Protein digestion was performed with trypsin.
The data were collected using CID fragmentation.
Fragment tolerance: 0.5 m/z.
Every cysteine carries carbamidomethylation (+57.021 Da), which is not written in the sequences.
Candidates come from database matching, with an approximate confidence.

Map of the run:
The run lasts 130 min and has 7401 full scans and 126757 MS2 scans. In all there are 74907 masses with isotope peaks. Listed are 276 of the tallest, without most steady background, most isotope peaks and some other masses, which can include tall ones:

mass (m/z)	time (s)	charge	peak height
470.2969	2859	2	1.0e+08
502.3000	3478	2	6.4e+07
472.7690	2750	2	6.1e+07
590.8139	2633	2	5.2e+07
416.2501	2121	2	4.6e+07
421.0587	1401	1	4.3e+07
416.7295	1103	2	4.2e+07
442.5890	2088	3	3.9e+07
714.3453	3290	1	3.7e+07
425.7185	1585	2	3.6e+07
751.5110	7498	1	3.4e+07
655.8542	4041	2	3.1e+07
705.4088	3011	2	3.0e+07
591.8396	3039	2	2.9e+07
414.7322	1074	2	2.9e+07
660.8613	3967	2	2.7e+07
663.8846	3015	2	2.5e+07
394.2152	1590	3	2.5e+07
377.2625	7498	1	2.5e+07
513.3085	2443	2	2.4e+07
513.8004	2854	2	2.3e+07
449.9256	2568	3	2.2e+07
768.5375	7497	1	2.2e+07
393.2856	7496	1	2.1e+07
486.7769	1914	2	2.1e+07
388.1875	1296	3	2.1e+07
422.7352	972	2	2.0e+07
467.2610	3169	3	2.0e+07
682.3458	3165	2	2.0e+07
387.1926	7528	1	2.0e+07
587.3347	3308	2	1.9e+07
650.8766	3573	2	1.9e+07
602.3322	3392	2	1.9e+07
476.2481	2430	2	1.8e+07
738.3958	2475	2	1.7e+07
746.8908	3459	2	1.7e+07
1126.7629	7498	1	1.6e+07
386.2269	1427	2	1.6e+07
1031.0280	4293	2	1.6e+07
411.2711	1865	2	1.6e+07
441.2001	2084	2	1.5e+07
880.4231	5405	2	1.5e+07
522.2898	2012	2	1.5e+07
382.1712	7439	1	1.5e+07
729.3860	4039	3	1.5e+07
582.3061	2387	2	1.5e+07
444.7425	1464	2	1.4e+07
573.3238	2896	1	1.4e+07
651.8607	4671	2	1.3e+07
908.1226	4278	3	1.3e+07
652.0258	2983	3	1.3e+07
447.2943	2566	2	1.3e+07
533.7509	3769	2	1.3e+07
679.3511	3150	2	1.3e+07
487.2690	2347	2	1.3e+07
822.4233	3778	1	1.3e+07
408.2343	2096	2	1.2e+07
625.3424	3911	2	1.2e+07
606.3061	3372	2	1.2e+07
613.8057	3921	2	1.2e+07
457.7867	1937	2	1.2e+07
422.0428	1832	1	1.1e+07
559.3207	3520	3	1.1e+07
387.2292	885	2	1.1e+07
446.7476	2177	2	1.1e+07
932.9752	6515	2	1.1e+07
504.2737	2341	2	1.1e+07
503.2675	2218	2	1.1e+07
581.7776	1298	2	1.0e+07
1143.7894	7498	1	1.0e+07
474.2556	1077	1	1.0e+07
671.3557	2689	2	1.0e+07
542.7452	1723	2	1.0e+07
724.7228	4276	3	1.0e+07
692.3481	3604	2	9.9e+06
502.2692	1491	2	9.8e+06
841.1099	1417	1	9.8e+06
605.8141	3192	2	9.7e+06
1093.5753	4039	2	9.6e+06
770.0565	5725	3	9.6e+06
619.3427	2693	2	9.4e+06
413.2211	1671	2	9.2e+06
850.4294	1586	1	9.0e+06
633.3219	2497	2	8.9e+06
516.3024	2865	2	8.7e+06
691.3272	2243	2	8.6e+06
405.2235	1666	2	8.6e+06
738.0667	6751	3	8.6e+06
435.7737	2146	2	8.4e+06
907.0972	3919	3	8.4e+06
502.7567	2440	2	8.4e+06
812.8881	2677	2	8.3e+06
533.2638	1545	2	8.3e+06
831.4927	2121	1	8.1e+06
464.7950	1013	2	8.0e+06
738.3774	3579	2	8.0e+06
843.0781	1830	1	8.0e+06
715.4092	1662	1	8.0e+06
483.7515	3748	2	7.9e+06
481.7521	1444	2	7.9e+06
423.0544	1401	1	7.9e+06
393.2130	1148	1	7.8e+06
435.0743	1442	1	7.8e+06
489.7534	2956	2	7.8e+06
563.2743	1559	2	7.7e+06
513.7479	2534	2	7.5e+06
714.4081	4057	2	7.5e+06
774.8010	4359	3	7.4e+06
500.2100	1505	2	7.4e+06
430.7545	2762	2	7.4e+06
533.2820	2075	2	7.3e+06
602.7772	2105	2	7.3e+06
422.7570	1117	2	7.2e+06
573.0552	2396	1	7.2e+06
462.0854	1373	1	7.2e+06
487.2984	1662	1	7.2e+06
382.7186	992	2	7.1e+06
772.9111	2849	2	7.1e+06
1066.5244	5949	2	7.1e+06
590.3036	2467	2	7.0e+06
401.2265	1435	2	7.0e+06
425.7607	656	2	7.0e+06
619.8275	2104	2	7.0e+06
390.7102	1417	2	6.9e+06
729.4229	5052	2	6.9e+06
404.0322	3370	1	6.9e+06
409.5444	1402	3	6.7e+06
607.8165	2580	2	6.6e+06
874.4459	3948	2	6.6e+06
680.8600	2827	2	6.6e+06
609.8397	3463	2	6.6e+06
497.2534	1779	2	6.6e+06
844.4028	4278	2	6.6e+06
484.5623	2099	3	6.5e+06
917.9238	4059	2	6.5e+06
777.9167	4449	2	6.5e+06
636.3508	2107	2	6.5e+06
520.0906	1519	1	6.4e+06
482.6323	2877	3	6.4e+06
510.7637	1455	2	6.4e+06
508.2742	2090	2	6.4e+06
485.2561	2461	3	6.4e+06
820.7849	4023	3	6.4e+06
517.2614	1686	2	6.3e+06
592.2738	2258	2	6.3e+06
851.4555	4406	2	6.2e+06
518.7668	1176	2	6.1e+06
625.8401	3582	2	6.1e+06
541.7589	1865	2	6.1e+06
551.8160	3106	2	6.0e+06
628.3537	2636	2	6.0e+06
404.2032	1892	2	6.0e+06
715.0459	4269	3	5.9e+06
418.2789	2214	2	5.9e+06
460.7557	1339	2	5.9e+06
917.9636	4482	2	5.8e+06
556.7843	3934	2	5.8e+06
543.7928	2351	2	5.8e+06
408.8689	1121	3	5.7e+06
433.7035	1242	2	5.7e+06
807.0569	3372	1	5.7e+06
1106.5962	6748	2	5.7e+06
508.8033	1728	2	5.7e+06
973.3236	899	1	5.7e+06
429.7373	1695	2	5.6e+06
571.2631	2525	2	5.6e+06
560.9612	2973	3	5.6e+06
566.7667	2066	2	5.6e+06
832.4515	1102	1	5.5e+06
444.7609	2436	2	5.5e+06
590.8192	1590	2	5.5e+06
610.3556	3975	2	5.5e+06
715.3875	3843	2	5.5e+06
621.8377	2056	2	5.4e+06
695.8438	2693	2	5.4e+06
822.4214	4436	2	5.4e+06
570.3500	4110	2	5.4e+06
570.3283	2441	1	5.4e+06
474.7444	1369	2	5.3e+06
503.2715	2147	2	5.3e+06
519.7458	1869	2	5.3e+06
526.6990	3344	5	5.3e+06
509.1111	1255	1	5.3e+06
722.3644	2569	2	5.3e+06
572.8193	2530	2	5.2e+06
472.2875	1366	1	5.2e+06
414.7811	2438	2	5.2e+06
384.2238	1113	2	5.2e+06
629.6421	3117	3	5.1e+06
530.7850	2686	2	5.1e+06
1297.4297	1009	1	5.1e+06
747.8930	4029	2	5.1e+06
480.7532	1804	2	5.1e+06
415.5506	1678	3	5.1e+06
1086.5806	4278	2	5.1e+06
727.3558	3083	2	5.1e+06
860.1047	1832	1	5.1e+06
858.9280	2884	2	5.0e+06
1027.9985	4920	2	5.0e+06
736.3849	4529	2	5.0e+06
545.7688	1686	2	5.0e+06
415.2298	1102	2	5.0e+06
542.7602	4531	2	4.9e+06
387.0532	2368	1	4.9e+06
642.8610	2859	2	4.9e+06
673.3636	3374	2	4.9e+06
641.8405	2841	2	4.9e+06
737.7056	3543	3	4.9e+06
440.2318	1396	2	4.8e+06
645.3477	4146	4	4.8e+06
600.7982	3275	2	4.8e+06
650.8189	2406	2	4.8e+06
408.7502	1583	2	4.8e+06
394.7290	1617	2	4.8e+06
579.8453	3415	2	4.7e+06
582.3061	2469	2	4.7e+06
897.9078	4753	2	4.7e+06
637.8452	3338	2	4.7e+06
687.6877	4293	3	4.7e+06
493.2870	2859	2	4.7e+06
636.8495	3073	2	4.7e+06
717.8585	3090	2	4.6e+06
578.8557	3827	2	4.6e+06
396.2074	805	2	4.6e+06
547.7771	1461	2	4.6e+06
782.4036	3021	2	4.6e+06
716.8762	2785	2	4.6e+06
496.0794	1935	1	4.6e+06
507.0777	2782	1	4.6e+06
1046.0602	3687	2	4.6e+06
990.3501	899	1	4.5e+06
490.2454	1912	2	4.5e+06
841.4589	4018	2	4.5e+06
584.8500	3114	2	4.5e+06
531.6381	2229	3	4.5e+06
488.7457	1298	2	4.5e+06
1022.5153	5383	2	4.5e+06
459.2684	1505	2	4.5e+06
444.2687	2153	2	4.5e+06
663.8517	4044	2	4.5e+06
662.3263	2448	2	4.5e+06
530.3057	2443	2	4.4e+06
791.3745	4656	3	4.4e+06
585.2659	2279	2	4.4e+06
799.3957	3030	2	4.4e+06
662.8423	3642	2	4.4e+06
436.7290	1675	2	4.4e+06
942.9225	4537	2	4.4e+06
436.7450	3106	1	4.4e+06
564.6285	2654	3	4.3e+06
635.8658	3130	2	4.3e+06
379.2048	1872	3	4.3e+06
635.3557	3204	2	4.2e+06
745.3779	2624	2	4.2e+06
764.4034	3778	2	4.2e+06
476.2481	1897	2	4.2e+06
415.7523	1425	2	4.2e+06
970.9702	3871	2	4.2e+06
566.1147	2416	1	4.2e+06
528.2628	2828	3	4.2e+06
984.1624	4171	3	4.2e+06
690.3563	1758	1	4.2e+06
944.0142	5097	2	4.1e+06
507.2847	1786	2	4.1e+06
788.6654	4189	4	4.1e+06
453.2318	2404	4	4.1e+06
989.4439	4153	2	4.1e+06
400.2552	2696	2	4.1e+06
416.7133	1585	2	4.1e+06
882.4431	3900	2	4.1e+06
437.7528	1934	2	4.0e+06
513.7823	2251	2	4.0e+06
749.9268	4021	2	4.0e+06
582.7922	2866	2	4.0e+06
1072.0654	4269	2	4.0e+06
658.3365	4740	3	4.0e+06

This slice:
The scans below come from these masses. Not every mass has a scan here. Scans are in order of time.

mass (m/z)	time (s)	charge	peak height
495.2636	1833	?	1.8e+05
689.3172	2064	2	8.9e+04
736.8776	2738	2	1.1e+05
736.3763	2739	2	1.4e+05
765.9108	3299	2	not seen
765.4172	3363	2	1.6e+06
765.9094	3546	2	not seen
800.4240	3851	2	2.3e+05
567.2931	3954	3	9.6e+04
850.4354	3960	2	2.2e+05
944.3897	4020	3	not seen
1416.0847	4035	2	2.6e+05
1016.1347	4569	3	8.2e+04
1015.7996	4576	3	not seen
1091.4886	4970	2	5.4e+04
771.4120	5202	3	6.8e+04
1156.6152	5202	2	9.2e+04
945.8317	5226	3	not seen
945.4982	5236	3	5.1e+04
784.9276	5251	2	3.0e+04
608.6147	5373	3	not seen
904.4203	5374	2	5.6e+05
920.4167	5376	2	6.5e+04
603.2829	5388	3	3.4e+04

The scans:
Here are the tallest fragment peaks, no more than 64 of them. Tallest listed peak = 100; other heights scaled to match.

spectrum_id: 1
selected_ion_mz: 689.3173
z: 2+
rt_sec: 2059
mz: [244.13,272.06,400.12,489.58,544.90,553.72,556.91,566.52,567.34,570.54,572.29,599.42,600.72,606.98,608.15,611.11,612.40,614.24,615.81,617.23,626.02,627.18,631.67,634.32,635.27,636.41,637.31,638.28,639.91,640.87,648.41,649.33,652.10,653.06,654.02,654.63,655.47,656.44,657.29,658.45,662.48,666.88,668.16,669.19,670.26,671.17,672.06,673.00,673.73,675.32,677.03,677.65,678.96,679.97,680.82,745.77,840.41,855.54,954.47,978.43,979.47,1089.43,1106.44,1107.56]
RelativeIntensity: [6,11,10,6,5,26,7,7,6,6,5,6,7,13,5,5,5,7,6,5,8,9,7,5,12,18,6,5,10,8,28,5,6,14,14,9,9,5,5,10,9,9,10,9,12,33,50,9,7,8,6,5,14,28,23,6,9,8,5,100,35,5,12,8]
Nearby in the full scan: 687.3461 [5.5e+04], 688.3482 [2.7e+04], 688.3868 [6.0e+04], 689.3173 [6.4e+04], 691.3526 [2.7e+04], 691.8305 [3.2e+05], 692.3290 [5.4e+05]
Peak annotations: 668.16 = y_5+; 978.43 = y_8+ +PNV; 1106.44 = y_9+ +Q; 553.72 = y_9++; 272.06 = b_3+ +DGV; 400.12 = b_4+ +Q; 611.11 = b_6+ +PN; 954.47 = b_9+ +VDE; 979.47 = y_8+ isotope; 1107.56 = y_9+ isotope
Assignment: DGVQPNVDEYNK - 99%

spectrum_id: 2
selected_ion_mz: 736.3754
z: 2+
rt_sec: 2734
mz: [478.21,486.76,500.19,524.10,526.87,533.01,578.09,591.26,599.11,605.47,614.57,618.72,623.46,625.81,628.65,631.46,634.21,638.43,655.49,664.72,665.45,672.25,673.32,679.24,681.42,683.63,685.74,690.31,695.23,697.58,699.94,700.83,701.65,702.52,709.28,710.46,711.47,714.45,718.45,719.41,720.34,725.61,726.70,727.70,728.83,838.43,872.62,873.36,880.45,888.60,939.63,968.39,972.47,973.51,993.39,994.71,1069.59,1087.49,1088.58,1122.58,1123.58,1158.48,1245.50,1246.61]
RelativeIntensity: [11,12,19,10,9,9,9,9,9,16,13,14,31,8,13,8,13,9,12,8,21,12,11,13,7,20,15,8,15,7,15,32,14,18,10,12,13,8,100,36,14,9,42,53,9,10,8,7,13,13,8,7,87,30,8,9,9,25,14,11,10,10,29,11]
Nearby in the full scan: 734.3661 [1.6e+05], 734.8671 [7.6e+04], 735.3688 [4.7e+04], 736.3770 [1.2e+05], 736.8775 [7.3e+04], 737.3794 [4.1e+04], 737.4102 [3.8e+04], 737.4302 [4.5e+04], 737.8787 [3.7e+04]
Peak annotations: 533.01 = y_4+; 634.21 = y_5+ +T; 972.47 = y_8+ +PLQ; 486.76 = y_8++; 1087.49 = y_9+ +D; 1158.48 = y_10+ +A; 1245.50 = y_11+ +S; 623.46 = y_11++; 500.19 = b_5+; 710.46 = b_7+ +PL; 838.43 = b_8+ +Q; 939.63 = b_9+ +T; 727.70 = prec-H2O++; 973.51 = y_8+ isotope; 1088.58 = y_9+ isotope; 1246.61 = y_11+ isotope
Assignment: ILSADPLQTECPK - 99%

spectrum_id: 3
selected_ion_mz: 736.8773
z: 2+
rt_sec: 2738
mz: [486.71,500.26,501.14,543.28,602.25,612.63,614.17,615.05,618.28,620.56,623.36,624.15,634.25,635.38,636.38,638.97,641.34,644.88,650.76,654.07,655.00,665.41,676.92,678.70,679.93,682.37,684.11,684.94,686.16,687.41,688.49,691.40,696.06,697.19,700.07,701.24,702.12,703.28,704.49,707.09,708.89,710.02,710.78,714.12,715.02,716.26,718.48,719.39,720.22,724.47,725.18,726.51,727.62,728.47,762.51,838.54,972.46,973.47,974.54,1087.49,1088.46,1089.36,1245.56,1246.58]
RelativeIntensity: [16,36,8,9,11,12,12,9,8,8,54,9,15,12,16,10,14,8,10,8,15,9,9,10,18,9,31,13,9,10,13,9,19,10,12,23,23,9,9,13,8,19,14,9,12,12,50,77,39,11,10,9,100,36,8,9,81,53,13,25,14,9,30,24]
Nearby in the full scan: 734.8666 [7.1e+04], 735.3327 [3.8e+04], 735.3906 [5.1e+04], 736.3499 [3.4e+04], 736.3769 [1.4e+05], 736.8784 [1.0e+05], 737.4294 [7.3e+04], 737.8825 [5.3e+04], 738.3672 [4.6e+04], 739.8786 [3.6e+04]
Peak annotations: 634.25 = y_5+; 972.46 = y_8+ +PLQ; 486.71 = y_8++; 1087.49 = y_9+ +D; 1245.56 = y_11+ +SA; 623.36 = y_11++; 679.93 = y_12++ +L; 500.26 = b_5+; 838.54 = b_8+ +PLQ; 727.62 = prec-H2O++; 501.14 = b_5+ isotope; 973.47 = y_8+ isotope; 1088.46 = y_9+ isotope; 1246.58 = y_11+ isotope
Assignment: ILSADPLQTECPK with an M+1 precursor - 99%

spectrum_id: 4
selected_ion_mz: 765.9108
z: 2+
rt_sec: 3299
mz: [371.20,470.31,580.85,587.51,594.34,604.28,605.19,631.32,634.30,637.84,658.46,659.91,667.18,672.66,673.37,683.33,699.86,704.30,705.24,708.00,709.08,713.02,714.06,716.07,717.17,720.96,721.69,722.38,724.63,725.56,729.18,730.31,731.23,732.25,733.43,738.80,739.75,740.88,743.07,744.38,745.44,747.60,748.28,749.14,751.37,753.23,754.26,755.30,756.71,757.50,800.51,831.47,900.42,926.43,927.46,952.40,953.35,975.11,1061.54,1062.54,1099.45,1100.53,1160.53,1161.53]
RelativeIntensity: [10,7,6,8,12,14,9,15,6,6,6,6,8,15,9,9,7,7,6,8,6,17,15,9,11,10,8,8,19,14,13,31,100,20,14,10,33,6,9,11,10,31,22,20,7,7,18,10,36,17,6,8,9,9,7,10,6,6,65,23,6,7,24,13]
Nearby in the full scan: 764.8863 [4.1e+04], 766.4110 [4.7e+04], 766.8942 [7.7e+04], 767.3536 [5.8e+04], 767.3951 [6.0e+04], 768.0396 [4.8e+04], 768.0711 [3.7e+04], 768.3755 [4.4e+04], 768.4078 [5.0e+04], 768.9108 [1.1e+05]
Peak annotations: 631.32 = y_7+; 730.31 = y_8+ +V; 831.47 = y_9+ +T; 1061.54 = y_11+ +N[Deamidated]D; 1160.53 = y_12+ +V; 580.85 = y_12++; 371.20 = b_4+; 470.31 = b_5+ +V; 900.42 = b_9+; 683.33 = b_7-NH3+; 756.71 = prec-H2O++; 1062.54 = y_11+ isotope; 1161.53 = y_12+ isotope
Assignment: VSALVN[Deamidated]DTVGTLAGGR - 65%

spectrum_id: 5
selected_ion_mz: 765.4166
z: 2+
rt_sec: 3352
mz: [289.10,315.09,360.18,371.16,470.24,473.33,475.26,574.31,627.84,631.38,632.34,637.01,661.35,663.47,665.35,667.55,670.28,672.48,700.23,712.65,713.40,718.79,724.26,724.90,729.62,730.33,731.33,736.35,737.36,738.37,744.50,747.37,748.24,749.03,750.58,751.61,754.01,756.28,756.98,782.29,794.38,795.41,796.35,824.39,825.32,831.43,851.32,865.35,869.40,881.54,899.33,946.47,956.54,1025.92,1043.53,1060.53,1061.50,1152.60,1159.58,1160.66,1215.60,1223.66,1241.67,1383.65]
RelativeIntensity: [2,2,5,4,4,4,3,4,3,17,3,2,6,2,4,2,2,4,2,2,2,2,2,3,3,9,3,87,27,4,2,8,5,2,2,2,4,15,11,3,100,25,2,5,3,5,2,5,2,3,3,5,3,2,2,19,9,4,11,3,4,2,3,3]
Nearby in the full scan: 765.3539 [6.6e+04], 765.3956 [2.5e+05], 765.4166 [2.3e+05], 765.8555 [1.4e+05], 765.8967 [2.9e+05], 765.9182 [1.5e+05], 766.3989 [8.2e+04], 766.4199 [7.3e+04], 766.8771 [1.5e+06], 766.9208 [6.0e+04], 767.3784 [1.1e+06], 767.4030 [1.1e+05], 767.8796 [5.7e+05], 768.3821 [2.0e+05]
Peak annotations: 289.10 = y_3+ +GGR; 360.18 = y_4+ +A; 473.33 = y_5+ +L; 574.31 = y_6+ +T; 631.38 = y_7+ +G; 730.33 = y_8+ +V; 831.43 = y_9+ +T; 946.47 = y_10+ +D; 1060.53 = y_11+ +N; 1159.58 = y_12+ +V; 637.01 = y_13++ +L; 672.48 = y_14++ +A; 371.16 = b_4+; 470.24 = b_5+ +V; 899.33 = b_9+; 956.54 = b_10+ +G; 1241.67 = b_13+ +TLA; 713.40 = y_8-NH3+; 1043.53 = y_11-NH3+; 782.29 = b_8-H2O+; 881.54 = b_9-H2O+; 1152.60 = b_12-H2O+; 1223.66 = b_13-H2O+; 756.28 = prec-H2O++; 632.34 = y_7+ isotope; 731.33 = y_8+ isotope; 1061.50 = y_11+ isotope; 1160.66 = y_12+ isotope
Assignment: VSALVNDTVGTLAGGR - 99%

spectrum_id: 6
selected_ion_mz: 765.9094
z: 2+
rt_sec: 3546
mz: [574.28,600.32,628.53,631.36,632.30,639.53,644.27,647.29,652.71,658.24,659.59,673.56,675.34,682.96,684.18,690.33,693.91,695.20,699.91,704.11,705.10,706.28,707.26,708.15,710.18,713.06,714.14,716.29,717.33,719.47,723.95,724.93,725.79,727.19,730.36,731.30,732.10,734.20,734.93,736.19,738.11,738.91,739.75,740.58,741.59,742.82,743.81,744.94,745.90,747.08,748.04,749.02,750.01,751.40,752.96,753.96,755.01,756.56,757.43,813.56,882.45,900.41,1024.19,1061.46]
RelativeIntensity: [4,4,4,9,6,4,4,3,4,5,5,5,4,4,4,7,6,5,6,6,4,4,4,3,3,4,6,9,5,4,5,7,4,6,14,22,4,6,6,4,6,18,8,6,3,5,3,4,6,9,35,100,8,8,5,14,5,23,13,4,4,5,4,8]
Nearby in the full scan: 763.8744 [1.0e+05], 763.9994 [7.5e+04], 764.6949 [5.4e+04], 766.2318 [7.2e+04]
Peak annotations: 574.28 = y_6+; 631.36 = y_7+ +G; 730.36 = y_8+ +V; 1061.46 = y_11+ +N[Deamidated]DT; 716.29 = y_15++; 900.41 = b_9+; 882.45 = b_9-H2O+
Assignment: VSALVN[Deamidated]DTVGTLAGGR - 40%

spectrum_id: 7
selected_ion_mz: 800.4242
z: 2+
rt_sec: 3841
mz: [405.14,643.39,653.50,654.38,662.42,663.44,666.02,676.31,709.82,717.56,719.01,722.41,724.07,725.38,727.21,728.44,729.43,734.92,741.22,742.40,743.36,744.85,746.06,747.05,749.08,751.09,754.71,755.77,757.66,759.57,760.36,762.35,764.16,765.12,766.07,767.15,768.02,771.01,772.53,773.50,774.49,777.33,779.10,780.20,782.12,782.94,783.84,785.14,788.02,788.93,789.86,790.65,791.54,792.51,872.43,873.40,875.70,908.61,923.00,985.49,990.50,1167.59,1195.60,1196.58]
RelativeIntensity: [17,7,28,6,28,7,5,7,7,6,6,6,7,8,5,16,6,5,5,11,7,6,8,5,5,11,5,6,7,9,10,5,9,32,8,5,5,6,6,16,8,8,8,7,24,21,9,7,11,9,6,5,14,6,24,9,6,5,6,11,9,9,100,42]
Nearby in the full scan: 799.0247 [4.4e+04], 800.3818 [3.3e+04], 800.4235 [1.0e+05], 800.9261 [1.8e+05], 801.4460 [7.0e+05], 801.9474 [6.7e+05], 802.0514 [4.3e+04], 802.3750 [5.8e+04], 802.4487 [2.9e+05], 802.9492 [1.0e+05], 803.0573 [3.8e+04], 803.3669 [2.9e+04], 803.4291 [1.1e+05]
Peak annotations: 725.38 = y_6+; 872.43 = y_7+ +F; 985.49 = y_8+ +I; 1195.60 = y_10+ +PI; 662.42 = y_11++ +Q; 719.01 = y_12++ +L; 405.14 = b_3+ +YLQ; 728.44 = b_6+ +PII; 653.50 = y_11-H2O++; 791.54 = prec-H2O++; 729.43 = b_6+ isotope; 873.40 = y_7+ isotope; 1196.58 = y_10+ isotope
Assignment: YLQPIIFNTYEAK - 99%

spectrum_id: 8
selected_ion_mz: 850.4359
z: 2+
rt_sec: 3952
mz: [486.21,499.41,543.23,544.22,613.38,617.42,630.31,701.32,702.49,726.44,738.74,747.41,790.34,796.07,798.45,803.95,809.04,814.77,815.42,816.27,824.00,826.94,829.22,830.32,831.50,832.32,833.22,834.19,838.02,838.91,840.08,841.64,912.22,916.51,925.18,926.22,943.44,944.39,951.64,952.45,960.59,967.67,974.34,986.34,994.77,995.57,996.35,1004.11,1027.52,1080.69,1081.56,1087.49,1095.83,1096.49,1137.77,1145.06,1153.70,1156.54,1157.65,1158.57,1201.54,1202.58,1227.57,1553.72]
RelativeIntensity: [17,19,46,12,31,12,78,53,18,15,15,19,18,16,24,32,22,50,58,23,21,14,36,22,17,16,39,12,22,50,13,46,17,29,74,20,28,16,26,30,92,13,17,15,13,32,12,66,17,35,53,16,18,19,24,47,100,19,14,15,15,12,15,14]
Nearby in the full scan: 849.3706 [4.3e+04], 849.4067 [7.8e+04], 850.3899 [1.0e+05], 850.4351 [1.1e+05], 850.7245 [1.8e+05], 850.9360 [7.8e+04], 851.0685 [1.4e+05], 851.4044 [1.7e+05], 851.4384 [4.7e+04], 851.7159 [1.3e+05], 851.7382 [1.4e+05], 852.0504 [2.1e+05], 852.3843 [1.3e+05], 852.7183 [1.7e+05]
Peak annotations: 499.41 = y_5+; 613.38 = y_6+ +N; 726.44 = y_7+ +L; 1027.52 = y_9+ +DW; 1156.54 = y_10+ +E; 1227.57 = y_11+ +A; 974.34 = b_9+; 1087.49 = b_10+ +L; 1201.54 = b_11+ +N; 1553.72 = b_15+; 841.64 = prec-H2O++; 1157.65 = y_10+ isotope; 1202.58 = b_11+ isotope
Assignment: SAVNTAEDWLNPAAIK - 90%

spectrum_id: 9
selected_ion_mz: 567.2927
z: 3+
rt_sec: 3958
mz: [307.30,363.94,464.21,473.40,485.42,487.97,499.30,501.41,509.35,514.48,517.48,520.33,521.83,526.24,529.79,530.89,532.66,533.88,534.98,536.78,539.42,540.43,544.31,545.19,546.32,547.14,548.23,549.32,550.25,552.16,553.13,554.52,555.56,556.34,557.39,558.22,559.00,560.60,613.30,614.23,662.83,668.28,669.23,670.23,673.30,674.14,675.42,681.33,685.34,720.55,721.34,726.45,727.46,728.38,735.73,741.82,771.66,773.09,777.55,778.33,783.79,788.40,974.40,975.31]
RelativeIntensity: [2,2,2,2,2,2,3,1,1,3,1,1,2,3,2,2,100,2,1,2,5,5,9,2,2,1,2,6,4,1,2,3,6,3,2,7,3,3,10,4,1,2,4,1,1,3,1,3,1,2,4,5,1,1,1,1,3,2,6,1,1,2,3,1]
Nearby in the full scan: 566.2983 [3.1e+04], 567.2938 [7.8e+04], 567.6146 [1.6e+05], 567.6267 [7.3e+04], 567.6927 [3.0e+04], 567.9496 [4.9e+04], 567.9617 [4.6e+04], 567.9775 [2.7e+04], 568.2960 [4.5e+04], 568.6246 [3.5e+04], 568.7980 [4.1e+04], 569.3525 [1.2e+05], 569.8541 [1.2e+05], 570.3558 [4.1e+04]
Same neutral mass as scan 8, at another charge and at about the same time. Recurring here: scan 8's b_9+, y_5+, y_6+ and y_7+.
Peak annotations: 499.30 = y_5+; 613.30 = y_6+ +N; 726.45 = y_7+ +L; 514.48 = y_9++ +DW; 974.40 = b_9+; 777.55 = b_15++; 526.24 = b_6-H2O+; 544.31 = b_6+ or b_10++; 727.46 = y_7+ isotope; 975.31 = b_9+ isotope
Assignment: SAVNTAEDWLNPAAIK - 90%

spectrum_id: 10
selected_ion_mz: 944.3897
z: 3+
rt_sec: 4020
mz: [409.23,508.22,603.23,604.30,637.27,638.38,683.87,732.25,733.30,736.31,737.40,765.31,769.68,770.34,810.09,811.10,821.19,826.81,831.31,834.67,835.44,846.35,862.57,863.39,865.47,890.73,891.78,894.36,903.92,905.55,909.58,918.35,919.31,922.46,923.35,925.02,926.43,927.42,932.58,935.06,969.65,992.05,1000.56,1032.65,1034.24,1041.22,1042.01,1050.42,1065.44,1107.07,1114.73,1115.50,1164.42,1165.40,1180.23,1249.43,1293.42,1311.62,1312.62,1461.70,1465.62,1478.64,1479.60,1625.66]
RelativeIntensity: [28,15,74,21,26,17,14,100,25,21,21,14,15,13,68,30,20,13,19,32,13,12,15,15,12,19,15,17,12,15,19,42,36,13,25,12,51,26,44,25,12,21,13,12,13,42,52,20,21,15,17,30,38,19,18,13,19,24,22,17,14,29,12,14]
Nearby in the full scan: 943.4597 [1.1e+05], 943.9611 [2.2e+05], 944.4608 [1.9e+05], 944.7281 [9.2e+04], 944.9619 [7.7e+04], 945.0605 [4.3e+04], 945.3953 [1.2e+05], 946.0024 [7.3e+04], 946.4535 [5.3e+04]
Peak annotations: 603.23 = y_5+; 732.25 = y_6+ +E; 831.31 = y_7+ +V; 918.35 = y_8+ +S; 1065.44 = y_9+ +F; 683.87 = y_12++ +GED; 769.68 = y_14++ +AT; 834.67 = y_15++ +E; 969.65 = y_18++ +GNV; 1034.24 = y_19++ +E; 1180.23 = y_21++ +EY; 765.31 = b_6+; 894.36 = b_7+ +E; 1164.42 = b_10+ +GNV; 1293.42 = b_11+ +E; 1465.62 = b_13+ +AT; 826.81 = b_15++ +GE; 1050.42 = b_19++; 992.05 = b_18-H2O++; 923.35 = a_8+; 604.30 = y_5+ isotope; 1165.40 = b_10+ isotope
Assignment: DLDEEYEGNVEATGEDFSVEPSDER - 99%

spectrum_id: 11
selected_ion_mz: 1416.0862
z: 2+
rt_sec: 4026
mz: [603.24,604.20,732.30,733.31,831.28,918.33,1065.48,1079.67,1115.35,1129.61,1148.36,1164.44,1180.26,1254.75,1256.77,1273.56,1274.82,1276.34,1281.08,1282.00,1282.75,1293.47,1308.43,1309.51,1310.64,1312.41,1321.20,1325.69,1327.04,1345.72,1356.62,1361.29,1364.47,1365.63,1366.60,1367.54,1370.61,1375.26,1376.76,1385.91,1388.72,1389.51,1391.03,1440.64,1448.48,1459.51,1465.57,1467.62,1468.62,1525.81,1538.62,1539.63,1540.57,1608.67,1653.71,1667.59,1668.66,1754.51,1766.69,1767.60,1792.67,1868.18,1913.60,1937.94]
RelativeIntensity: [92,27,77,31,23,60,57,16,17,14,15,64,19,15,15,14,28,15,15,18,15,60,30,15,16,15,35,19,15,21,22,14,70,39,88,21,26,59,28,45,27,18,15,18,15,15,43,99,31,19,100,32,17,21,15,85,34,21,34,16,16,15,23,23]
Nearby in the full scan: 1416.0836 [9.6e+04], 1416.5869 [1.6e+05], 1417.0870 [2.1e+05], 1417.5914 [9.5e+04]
The same neutral mass as scan 10, at another charge and at about the same time. The peaks in common include that scan's b_11+, b_13+, y_5+, y_6+, y_7+, y_8+, y_9+ and y_21++.
Peak annotations: 603.24 = y_5+; 732.30 = y_6+ +E; 831.28 = y_7+ +V; 918.33 = y_8+ +S; 1065.48 = y_9+ +F; 1309.51 = y_11+ +ED; 1366.60 = y_12+ +G; 1467.62 = y_13+ +T; 1538.62 = y_14+ +A; 1667.59 = y_15+ +E; 1937.94 = y_18+ +GNV; 1180.26 = y_21++ +EYE; 1164.44 = b_10+; 1293.47 = b_11+ +E; 1364.47 = b_12+ +A; 1465.57 = b_13+ +T; 1913.60 = b_17+; 1276.34 = b_11-NH3+; 1448.48 = b_13-NH3+; 1766.69 = y_16+ or b_16+; 604.20 = y_5+ isotope; 733.31 = y_6+ isotope; 1365.63 = b_12+ isotope; 1367.54 = y_12+ isotope; 1468.62 = y_13+ isotope; 1539.63 = y_14+ isotope; 1668.66 = y_15+ isotope
Assignment: DLDEEYEGNVEATGEDFSVEPSDER - 99%

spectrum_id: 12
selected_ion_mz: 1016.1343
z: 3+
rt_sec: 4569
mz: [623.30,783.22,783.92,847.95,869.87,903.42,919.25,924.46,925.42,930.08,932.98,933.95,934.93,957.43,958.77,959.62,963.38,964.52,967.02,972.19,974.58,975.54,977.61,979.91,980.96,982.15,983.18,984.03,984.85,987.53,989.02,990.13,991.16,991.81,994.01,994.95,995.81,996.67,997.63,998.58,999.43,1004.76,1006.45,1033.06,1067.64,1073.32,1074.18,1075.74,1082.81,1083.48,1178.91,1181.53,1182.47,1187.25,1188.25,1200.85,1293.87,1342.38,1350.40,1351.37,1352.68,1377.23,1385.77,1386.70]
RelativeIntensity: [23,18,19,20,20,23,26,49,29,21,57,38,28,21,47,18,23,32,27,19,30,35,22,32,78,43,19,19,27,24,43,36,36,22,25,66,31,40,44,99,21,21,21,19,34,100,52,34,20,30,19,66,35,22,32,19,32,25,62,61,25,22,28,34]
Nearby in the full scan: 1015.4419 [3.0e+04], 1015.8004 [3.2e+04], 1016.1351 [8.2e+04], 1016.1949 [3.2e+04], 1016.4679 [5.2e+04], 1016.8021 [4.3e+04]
Peak annotations: 623.30 = y_5+; 1067.64 = y_9+; 1181.53 = y_10+ +N; 991.81 = y_17++; 977.61 = b_8+; 783.22 = b_13++; 847.95 = b_14++ +E; 932.98 = b_16++ +GI; 1083.48 = b_19++ +NDA; 1293.87 = b_22++ +EEY; 1350.40 = b_23++ +L; 1385.77 = b_24++ +A; 1182.47 = y_10+ isotope
Assignment: SFHYLNQSSCIEVEGINDAEEYLATR with an M+1 precursor - 90%

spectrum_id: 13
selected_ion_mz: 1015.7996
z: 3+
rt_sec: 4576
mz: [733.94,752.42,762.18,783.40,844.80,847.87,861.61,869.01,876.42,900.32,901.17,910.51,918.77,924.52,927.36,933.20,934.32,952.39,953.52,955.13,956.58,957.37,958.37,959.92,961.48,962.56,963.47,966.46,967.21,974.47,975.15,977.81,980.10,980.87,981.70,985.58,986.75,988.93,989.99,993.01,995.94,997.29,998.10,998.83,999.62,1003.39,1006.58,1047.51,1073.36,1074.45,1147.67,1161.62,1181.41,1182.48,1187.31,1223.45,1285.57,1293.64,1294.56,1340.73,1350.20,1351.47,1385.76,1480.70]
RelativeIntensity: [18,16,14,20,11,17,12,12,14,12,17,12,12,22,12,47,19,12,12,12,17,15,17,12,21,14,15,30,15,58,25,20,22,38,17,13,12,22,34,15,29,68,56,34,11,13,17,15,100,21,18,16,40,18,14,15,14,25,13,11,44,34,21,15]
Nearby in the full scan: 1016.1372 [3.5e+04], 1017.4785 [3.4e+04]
Peak annotations: 752.42 = y_6+; 952.39 = y_8+ +AE; 1181.41 = y_10+ +ND; 1351.47 = y_12+ +GI; 1480.70 = y_13+ +E; 762.18 = b_6+; 733.94 = b_12++; 783.40 = b_13++ +V; 847.87 = b_14++ +E; 876.42 = b_15++ +G; 933.20 = b_16++ +I; 989.99 = b_17++ +N; 1047.51 = b_18++ +D; 1147.67 = b_20++ +AE; 1293.64 = b_22++ +EY; 1350.20 = b_23++ +L; 1385.76 = b_24++ +A; 980.87 = b_17-H2O++ or y_25-H2O+++; 1182.48 = y_10+ isotope
Assignment: SFHYLNQSSCIEVEGINDAEEYLATR - 99%

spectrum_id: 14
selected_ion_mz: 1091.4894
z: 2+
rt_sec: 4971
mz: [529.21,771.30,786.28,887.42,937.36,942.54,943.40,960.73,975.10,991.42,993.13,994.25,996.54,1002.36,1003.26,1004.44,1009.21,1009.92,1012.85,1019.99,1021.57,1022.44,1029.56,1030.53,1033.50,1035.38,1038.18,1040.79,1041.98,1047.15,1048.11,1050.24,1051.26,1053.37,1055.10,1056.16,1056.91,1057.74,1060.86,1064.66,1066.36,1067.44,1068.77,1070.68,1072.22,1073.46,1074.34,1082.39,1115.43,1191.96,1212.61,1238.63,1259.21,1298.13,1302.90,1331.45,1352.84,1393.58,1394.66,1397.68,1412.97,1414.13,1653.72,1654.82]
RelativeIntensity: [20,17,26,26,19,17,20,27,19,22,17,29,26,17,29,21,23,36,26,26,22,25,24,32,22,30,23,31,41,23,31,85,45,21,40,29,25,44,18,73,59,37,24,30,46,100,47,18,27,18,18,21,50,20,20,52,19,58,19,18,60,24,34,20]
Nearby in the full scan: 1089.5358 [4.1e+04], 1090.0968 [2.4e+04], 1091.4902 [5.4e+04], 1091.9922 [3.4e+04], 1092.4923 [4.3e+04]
Peak annotations: 529.21 = y_5+; 786.28 = y_7+ +WA; 1002.36 = y_9+ +DT; 1115.43 = y_10+ +L; 1393.58 = y_12+ +DY; 1653.72 = b_13+; 771.30 = b_6-H2O+; 887.42 = y_8+ or b_7-NH3+; 1082.39 = prec-H2O++; 1394.66 = y_12+ isotope; 1654.82 = b_13+ isotope
Assignment: NCQWSLDYLDTWAPMGPK - 90%

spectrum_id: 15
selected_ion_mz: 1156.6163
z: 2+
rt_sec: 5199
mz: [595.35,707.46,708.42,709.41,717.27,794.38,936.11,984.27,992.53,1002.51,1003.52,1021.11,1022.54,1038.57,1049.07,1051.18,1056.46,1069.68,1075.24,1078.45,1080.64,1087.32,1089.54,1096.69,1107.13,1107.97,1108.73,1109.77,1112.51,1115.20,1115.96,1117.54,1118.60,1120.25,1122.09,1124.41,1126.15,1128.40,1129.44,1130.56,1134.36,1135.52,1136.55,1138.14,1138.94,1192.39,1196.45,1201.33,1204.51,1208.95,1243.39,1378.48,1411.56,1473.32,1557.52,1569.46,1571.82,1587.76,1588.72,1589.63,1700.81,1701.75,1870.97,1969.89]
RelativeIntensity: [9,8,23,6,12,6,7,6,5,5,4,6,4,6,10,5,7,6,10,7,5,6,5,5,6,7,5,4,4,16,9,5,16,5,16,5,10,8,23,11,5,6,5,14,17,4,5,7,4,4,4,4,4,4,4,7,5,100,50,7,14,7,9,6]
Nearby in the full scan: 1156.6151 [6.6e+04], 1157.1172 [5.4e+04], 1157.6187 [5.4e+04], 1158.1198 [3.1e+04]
Peak annotations: 717.27 = y_7+; 1002.51 = y_9+ +WV; 1117.54 = y_10+ +D; 1204.51 = y_11+ +S; 1587.76 = y_15+; 1700.81 = y_16+ +L; 1870.97 = y_18+ +GL; 936.11 = y_18++; 992.53 = y_19++ +L; 1969.89 = b_19+; 595.35 = b_6-NH3+; 707.46 = b_7-H2O+; 708.42 = b_7-NH3+; 1080.64 = a_11+; 709.41 = b_7-NH3+ isotope; 1588.72 = y_15+ isotope; 1701.75 = y_16+ isotope
Assignment: LNTLGLLPTNASDWVSSLSPAR - 90%

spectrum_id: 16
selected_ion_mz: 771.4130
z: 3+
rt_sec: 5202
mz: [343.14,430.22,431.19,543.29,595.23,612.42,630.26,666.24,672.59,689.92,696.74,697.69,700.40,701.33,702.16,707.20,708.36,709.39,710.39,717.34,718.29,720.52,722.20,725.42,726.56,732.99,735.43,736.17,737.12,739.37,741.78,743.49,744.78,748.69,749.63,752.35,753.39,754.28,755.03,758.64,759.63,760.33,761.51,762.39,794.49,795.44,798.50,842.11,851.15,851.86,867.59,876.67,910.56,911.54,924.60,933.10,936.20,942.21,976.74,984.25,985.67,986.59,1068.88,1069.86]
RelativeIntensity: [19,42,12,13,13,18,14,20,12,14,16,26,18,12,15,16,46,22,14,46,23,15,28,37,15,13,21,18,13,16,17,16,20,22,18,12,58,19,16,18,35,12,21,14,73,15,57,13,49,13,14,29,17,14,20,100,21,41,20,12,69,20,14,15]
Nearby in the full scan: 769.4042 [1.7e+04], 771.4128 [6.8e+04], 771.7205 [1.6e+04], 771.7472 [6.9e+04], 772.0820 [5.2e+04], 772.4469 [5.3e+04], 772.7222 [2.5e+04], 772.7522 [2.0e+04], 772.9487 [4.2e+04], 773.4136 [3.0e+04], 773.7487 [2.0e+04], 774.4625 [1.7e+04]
Peak annotations: 343.14 = y_3+ +PAR; 430.22 = y_4+ +S; 543.29 = y_5+ +L; 630.26 = y_6+ +S; 717.34 = y_7+ +S; 794.49 = y_15++; 851.15 = y_16++ +L; 936.20 = y_18++ +GL; 612.42 = b_6+; 725.42 = b_7+ +L; 798.50 = b_15++; 942.21 = b_18++ +SSL; 985.67 = b_19++ +S; 1069.86 = b_21++ +PA; 708.36 = b_7-NH3+; 933.10 = b_18-H2O++; 842.11 = b_16++ or y_16-H2O++; 431.19 = y_4+ isotope; 709.39 = b_7-NH3+ isotope; 718.29 = y_7+ isotope; 726.56 = b_7+ isotope
Assignment: LNTLGLLPTNASDWVSSLSPAR - 90%

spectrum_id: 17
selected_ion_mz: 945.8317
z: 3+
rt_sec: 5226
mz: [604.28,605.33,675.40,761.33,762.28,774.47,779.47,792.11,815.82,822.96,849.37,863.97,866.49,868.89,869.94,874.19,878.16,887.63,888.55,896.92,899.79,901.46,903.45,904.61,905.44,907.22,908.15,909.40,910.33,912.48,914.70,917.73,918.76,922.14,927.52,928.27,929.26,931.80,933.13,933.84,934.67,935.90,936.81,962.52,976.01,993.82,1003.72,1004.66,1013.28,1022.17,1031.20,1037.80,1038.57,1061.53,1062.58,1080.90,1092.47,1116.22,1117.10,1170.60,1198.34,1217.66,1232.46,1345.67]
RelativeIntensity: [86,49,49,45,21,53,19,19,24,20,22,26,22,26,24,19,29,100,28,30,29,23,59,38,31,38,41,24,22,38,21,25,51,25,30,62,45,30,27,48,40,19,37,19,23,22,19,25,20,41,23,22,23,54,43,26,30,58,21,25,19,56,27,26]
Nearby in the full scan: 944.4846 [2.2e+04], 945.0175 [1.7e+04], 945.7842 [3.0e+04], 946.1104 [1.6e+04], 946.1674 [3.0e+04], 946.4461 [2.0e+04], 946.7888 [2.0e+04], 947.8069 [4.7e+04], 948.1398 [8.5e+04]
Peak annotations: 604.28 = y_6+; 675.40 = y_7+ +A; 774.47 = y_8+ +V; 903.45 = y_9+ +E; 1004.66 = y_10+ +T; 887.63 = y_18++; 936.81 = y_19++ +V; 993.82 = y_20++ +L; 1022.17 = y_21++ +G; 849.37 = b_8+; 962.52 = b_9+ +L; 1061.53 = b_10+ +V; 1217.66 = b_12+ +GV; 1031.20 = b_20++; 1080.90 = b_21++ +V; 1116.22 = b_22++ +A; 904.61 = y_9+ isotope; 1062.58 = b_10+ isotope
Assignment: VSEALEYGLVGVNEGLISTEVAPFGGVK with an M+1 precursor - 90%

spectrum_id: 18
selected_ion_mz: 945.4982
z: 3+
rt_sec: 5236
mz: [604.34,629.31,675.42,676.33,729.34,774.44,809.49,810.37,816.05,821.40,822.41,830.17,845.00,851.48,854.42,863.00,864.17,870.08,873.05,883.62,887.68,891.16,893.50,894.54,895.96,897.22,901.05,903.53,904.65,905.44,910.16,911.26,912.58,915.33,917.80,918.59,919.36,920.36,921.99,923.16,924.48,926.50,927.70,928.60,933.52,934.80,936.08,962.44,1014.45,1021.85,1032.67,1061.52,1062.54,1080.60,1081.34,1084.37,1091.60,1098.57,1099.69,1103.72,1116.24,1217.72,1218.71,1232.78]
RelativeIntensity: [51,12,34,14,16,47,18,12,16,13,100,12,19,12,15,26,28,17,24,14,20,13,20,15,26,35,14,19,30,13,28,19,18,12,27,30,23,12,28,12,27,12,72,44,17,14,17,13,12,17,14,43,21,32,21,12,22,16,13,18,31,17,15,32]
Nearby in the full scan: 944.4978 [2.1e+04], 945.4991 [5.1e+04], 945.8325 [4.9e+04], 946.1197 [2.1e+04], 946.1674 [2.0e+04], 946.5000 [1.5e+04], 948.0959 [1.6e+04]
Peak annotations: 604.34 = y_6+; 675.42 = y_7+ +A; 774.44 = y_8+ +V; 903.53 = y_9+ +E; 1091.60 = y_11+ +ST; 809.49 = y_16++; 887.68 = y_18++ +GV; 1103.72 = y_22++; 629.31 = b_6+; 962.44 = b_9+ +YGL; 1061.52 = b_10+ +V; 1217.72 = b_12+ +GV; 816.05 = b_16++; 1080.60 = b_21++; 1116.24 = b_22++ +A; 821.40 = a_8+; 676.33 = y_7+ isotope; 1062.54 = b_10+ isotope; 1218.71 = b_12+ isotope
Assignment: VSEALEYGLVGVNEGLISTEVAPFGGVK - 90%

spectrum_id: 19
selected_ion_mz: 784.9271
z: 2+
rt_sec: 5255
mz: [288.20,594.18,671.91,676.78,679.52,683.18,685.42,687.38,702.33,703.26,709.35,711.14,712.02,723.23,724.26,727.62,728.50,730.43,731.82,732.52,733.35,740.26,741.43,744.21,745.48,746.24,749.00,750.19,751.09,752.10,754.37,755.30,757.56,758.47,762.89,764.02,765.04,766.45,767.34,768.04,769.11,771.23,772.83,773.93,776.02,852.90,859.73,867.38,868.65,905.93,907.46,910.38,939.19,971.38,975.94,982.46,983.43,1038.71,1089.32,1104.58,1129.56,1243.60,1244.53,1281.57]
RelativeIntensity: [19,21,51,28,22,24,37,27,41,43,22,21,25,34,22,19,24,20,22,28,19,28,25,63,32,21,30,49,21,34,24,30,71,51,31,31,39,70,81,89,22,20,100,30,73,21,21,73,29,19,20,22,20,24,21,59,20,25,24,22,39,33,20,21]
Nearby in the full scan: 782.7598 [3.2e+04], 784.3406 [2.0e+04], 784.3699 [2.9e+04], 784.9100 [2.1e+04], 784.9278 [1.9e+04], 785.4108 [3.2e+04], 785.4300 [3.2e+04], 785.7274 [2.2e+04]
Peak annotations: 288.20 = y_2+ +LR; 867.38 = y_7+; 982.46 = y_8+ +D; 1129.56 = y_9+ +F; 1243.60 = y_10+ +N; 671.91 = y_11++ +V; 728.50 = y_12++ +L; 702.33 = b_6+; 971.38 = b_9+ +PTA; 1281.57 = b_11+ +YF; 776.02 = prec-H2O++; 983.43 = y_8+ isotope; 1244.53 = y_10+ isotope
Assignment: LLVNFDPTAYFLR - 99%

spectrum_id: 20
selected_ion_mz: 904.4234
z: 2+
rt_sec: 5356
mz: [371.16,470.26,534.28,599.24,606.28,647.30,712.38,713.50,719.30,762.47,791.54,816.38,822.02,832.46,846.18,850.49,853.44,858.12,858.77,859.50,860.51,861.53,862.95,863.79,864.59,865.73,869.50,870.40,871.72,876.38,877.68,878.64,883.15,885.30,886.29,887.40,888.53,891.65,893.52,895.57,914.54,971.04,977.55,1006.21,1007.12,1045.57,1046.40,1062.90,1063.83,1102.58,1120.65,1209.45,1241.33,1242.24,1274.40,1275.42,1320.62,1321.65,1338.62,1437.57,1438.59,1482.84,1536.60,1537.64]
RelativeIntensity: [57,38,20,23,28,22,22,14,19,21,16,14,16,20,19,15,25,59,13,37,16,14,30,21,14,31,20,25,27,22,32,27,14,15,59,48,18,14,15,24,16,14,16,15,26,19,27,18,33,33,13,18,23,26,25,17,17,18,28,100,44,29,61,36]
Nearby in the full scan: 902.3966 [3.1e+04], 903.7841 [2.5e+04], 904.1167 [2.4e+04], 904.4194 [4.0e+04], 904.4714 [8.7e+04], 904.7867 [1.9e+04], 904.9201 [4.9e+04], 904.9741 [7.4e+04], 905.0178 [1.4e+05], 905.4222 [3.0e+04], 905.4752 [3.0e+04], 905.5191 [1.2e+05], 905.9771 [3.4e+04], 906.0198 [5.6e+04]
Peak annotations: 371.16 = y_3+ +VPR; 534.28 = y_4+ +Y; 647.30 = y_5+ +L; 762.47 = y_6+ +D; 816.38 = b_7+; 1046.40 = b_9+ +MV; 1274.40 = b_11+ +DL; 1437.57 = b_12+ +Y; 1536.60 = b_13+ +V; 895.57 = prec-H2O++; 1275.42 = b_11+ isotope; 1438.59 = b_12+ isotope; 1537.64 = b_13+ isotope
Assignment: [Acetyl]-MQNEVGDMVDLYVPR - 95%

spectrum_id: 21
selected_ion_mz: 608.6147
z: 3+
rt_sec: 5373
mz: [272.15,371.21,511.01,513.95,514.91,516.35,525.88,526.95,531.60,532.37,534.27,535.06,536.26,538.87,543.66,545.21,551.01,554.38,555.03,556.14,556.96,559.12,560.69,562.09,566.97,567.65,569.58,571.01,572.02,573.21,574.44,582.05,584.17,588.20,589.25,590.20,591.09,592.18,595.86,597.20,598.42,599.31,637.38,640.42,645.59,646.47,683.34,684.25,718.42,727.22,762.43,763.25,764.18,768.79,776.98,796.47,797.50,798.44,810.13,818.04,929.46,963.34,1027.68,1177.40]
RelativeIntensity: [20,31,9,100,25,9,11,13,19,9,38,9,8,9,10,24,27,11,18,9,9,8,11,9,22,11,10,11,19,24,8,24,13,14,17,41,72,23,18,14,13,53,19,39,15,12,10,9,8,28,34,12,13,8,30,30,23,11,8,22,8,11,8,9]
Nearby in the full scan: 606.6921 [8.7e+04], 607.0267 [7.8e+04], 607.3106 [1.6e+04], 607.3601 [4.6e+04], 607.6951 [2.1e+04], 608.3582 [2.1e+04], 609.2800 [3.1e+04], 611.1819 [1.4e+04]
Compared with scan 20, the neutral mass is about 15.99 Da heavier. Recurring here: scan 20's y_3+, y_4+ and y_6+.
Peak annotations: 272.15 = y_2+ +PR; 371.21 = y_3+ +V; 534.27 = y_4+ +Y; 762.43 = y_6+ +DL; 591.09 = y_10++; 640.42 = y_11++ +V; 545.21 = b_4+; 963.34 = b_8+; 531.60 = b_9++ +V; 1177.40 = b_10+ +D; 589.25 = b_10++; 727.22 = b_12++ +LY; 776.98 = b_13++ +V; 718.42 = b_12-H2O++; 768.79 = b_13-NH3++; 763.25 = y_6+ isotope
Assignment: [Acetyl]-MQNEVGDM[Oxidation]VDLYVPR - 99%

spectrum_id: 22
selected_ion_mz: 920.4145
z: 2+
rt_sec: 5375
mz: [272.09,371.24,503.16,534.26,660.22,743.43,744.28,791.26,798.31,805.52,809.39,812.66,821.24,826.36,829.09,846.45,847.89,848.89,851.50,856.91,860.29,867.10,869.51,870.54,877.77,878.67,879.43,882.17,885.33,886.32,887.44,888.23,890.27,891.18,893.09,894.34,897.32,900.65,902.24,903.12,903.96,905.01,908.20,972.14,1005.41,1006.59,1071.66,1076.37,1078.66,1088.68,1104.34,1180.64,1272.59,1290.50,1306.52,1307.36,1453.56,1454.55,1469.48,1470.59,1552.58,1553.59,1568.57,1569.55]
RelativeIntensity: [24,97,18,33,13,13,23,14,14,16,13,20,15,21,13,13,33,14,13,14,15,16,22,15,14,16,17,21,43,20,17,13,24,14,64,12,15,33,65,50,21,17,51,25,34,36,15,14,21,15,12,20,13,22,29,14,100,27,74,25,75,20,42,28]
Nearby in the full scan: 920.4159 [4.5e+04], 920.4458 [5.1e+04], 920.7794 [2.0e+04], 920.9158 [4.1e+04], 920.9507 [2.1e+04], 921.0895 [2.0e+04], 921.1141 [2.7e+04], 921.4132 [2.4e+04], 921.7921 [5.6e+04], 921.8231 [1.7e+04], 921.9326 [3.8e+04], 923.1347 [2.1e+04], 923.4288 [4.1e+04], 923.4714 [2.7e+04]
Against scan 21, the neutral mass is about 15.99 Da heavier. Shared peaks include scan 21's y_2+, y_3+ and y_4+.
Peak annotations: 272.09 = y_2+ +PR; 371.24 = y_3+ +V; 534.26 = y_4+ +Y; 1180.64 = y_10+; 660.22 = b_5+; 1306.52 = b_11+; 1469.48 = b_12+ +Y; 1568.57 = b_13+ +V; 744.28 = y_6-H2O+; 1307.36 = b_11+ isotope; 1470.59 = b_12+ isotope; 1569.55 = b_13+ isotope
Assignment: [Acetyl]-M[Oxidation]QNEVGDM[Oxidation]VDLYVPR - 90%

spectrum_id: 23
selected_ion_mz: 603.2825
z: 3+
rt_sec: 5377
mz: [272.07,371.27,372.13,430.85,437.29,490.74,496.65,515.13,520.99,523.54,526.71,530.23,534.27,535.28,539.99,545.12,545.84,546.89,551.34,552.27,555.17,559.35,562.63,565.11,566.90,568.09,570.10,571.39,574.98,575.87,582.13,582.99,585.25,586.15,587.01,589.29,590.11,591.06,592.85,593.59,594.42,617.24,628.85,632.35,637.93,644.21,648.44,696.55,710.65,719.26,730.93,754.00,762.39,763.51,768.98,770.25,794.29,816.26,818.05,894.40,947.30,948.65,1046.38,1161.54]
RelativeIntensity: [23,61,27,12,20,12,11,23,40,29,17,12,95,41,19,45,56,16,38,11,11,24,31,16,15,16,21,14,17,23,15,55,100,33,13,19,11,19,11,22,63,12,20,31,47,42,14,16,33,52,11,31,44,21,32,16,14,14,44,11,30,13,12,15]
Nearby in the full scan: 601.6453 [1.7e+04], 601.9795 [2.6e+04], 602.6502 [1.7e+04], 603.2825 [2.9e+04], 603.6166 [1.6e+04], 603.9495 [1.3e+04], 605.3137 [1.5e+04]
Same neutral mass as scan 20, at another charge and at about the same time. The peaks in common include scan 20's b_7+, b_9+, y_3+, y_4+ and y_6+.
Peak annotations: 272.07 = y_2+ +PR; 371.27 = y_3+ +V; 534.27 = y_4+ +Y; 762.39 = y_6+ +DL; 496.65 = y_8++ +MV; 582.99 = y_10++ +GD; 632.35 = y_11++ +V; 754.00 = y_13++ +NE; 818.05 = y_14++ +Q; 545.12 = b_4+; 644.21 = b_5+ +V; 816.26 = b_7+ +GD; 947.30 = b_8+ +M; 1046.38 = b_9+ +V; 1161.54 = b_10+ +D; 637.93 = b_11++ +L; 719.26 = b_12++ +Y; 768.98 = b_13++ +V; 628.85 = b_11-H2O++; 535.28 = y_4+ isotope; 763.51 = y_6+ isotope
Assignment: [Acetyl]-MQNEVGDMVDLYVPR - 99%

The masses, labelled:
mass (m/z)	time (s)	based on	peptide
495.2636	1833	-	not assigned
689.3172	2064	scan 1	DGVQPNVDEYNK
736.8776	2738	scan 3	ILSADPLQTECPK with an M+1 precursor
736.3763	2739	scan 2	ILSADPLQTECPK
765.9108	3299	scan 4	VSALVN[Deamidated]DTVGTLAGGR (uncertain)
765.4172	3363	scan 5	VSALVNDTVGTLAGGR
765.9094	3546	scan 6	VSALVN[Deamidated]DTVGTLAGGR (only a guess)
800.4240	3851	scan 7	YLQPIIFNTYEAK
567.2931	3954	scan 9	SAVNTAEDWLNPAAIK
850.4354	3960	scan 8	SAVNTAEDWLNPAAIK
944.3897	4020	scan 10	DLDEEYEGNVEATGEDFSVEPSDER
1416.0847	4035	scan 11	DLDEEYEGNVEATGEDFSVEPSDER
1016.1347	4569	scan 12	SFHYLNQSSCIEVEGINDAEEYLATR with an M+1 precursor
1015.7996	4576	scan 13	SFHYLNQSSCIEVEGINDAEEYLATR
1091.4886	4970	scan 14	NCQWSLDYLDTWAPMGPK
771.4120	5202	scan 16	LNTLGLLPTNASDWVSSLSPAR
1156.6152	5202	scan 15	LNTLGLLPTNASDWVSSLSPAR
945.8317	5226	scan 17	VSEALEYGLVGVNEGLISTEVAPFGGVK with an M+1 precursor
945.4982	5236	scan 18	VSEALEYGLVGVNEGLISTEVAPFGGVK
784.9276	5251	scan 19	LLVNFDPTAYFLR
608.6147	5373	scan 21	[Acetyl]-MQNEVGDM[Oxidation]VDLYVPR
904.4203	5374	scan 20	[Acetyl]-MQNEVGDMVDLYVPR
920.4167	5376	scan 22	[Acetyl]-M[Oxidation]QNEVGDM[Oxidation]VDLYVPR
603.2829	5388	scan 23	[Acetyl]-MQNEVGDMVDLYVPR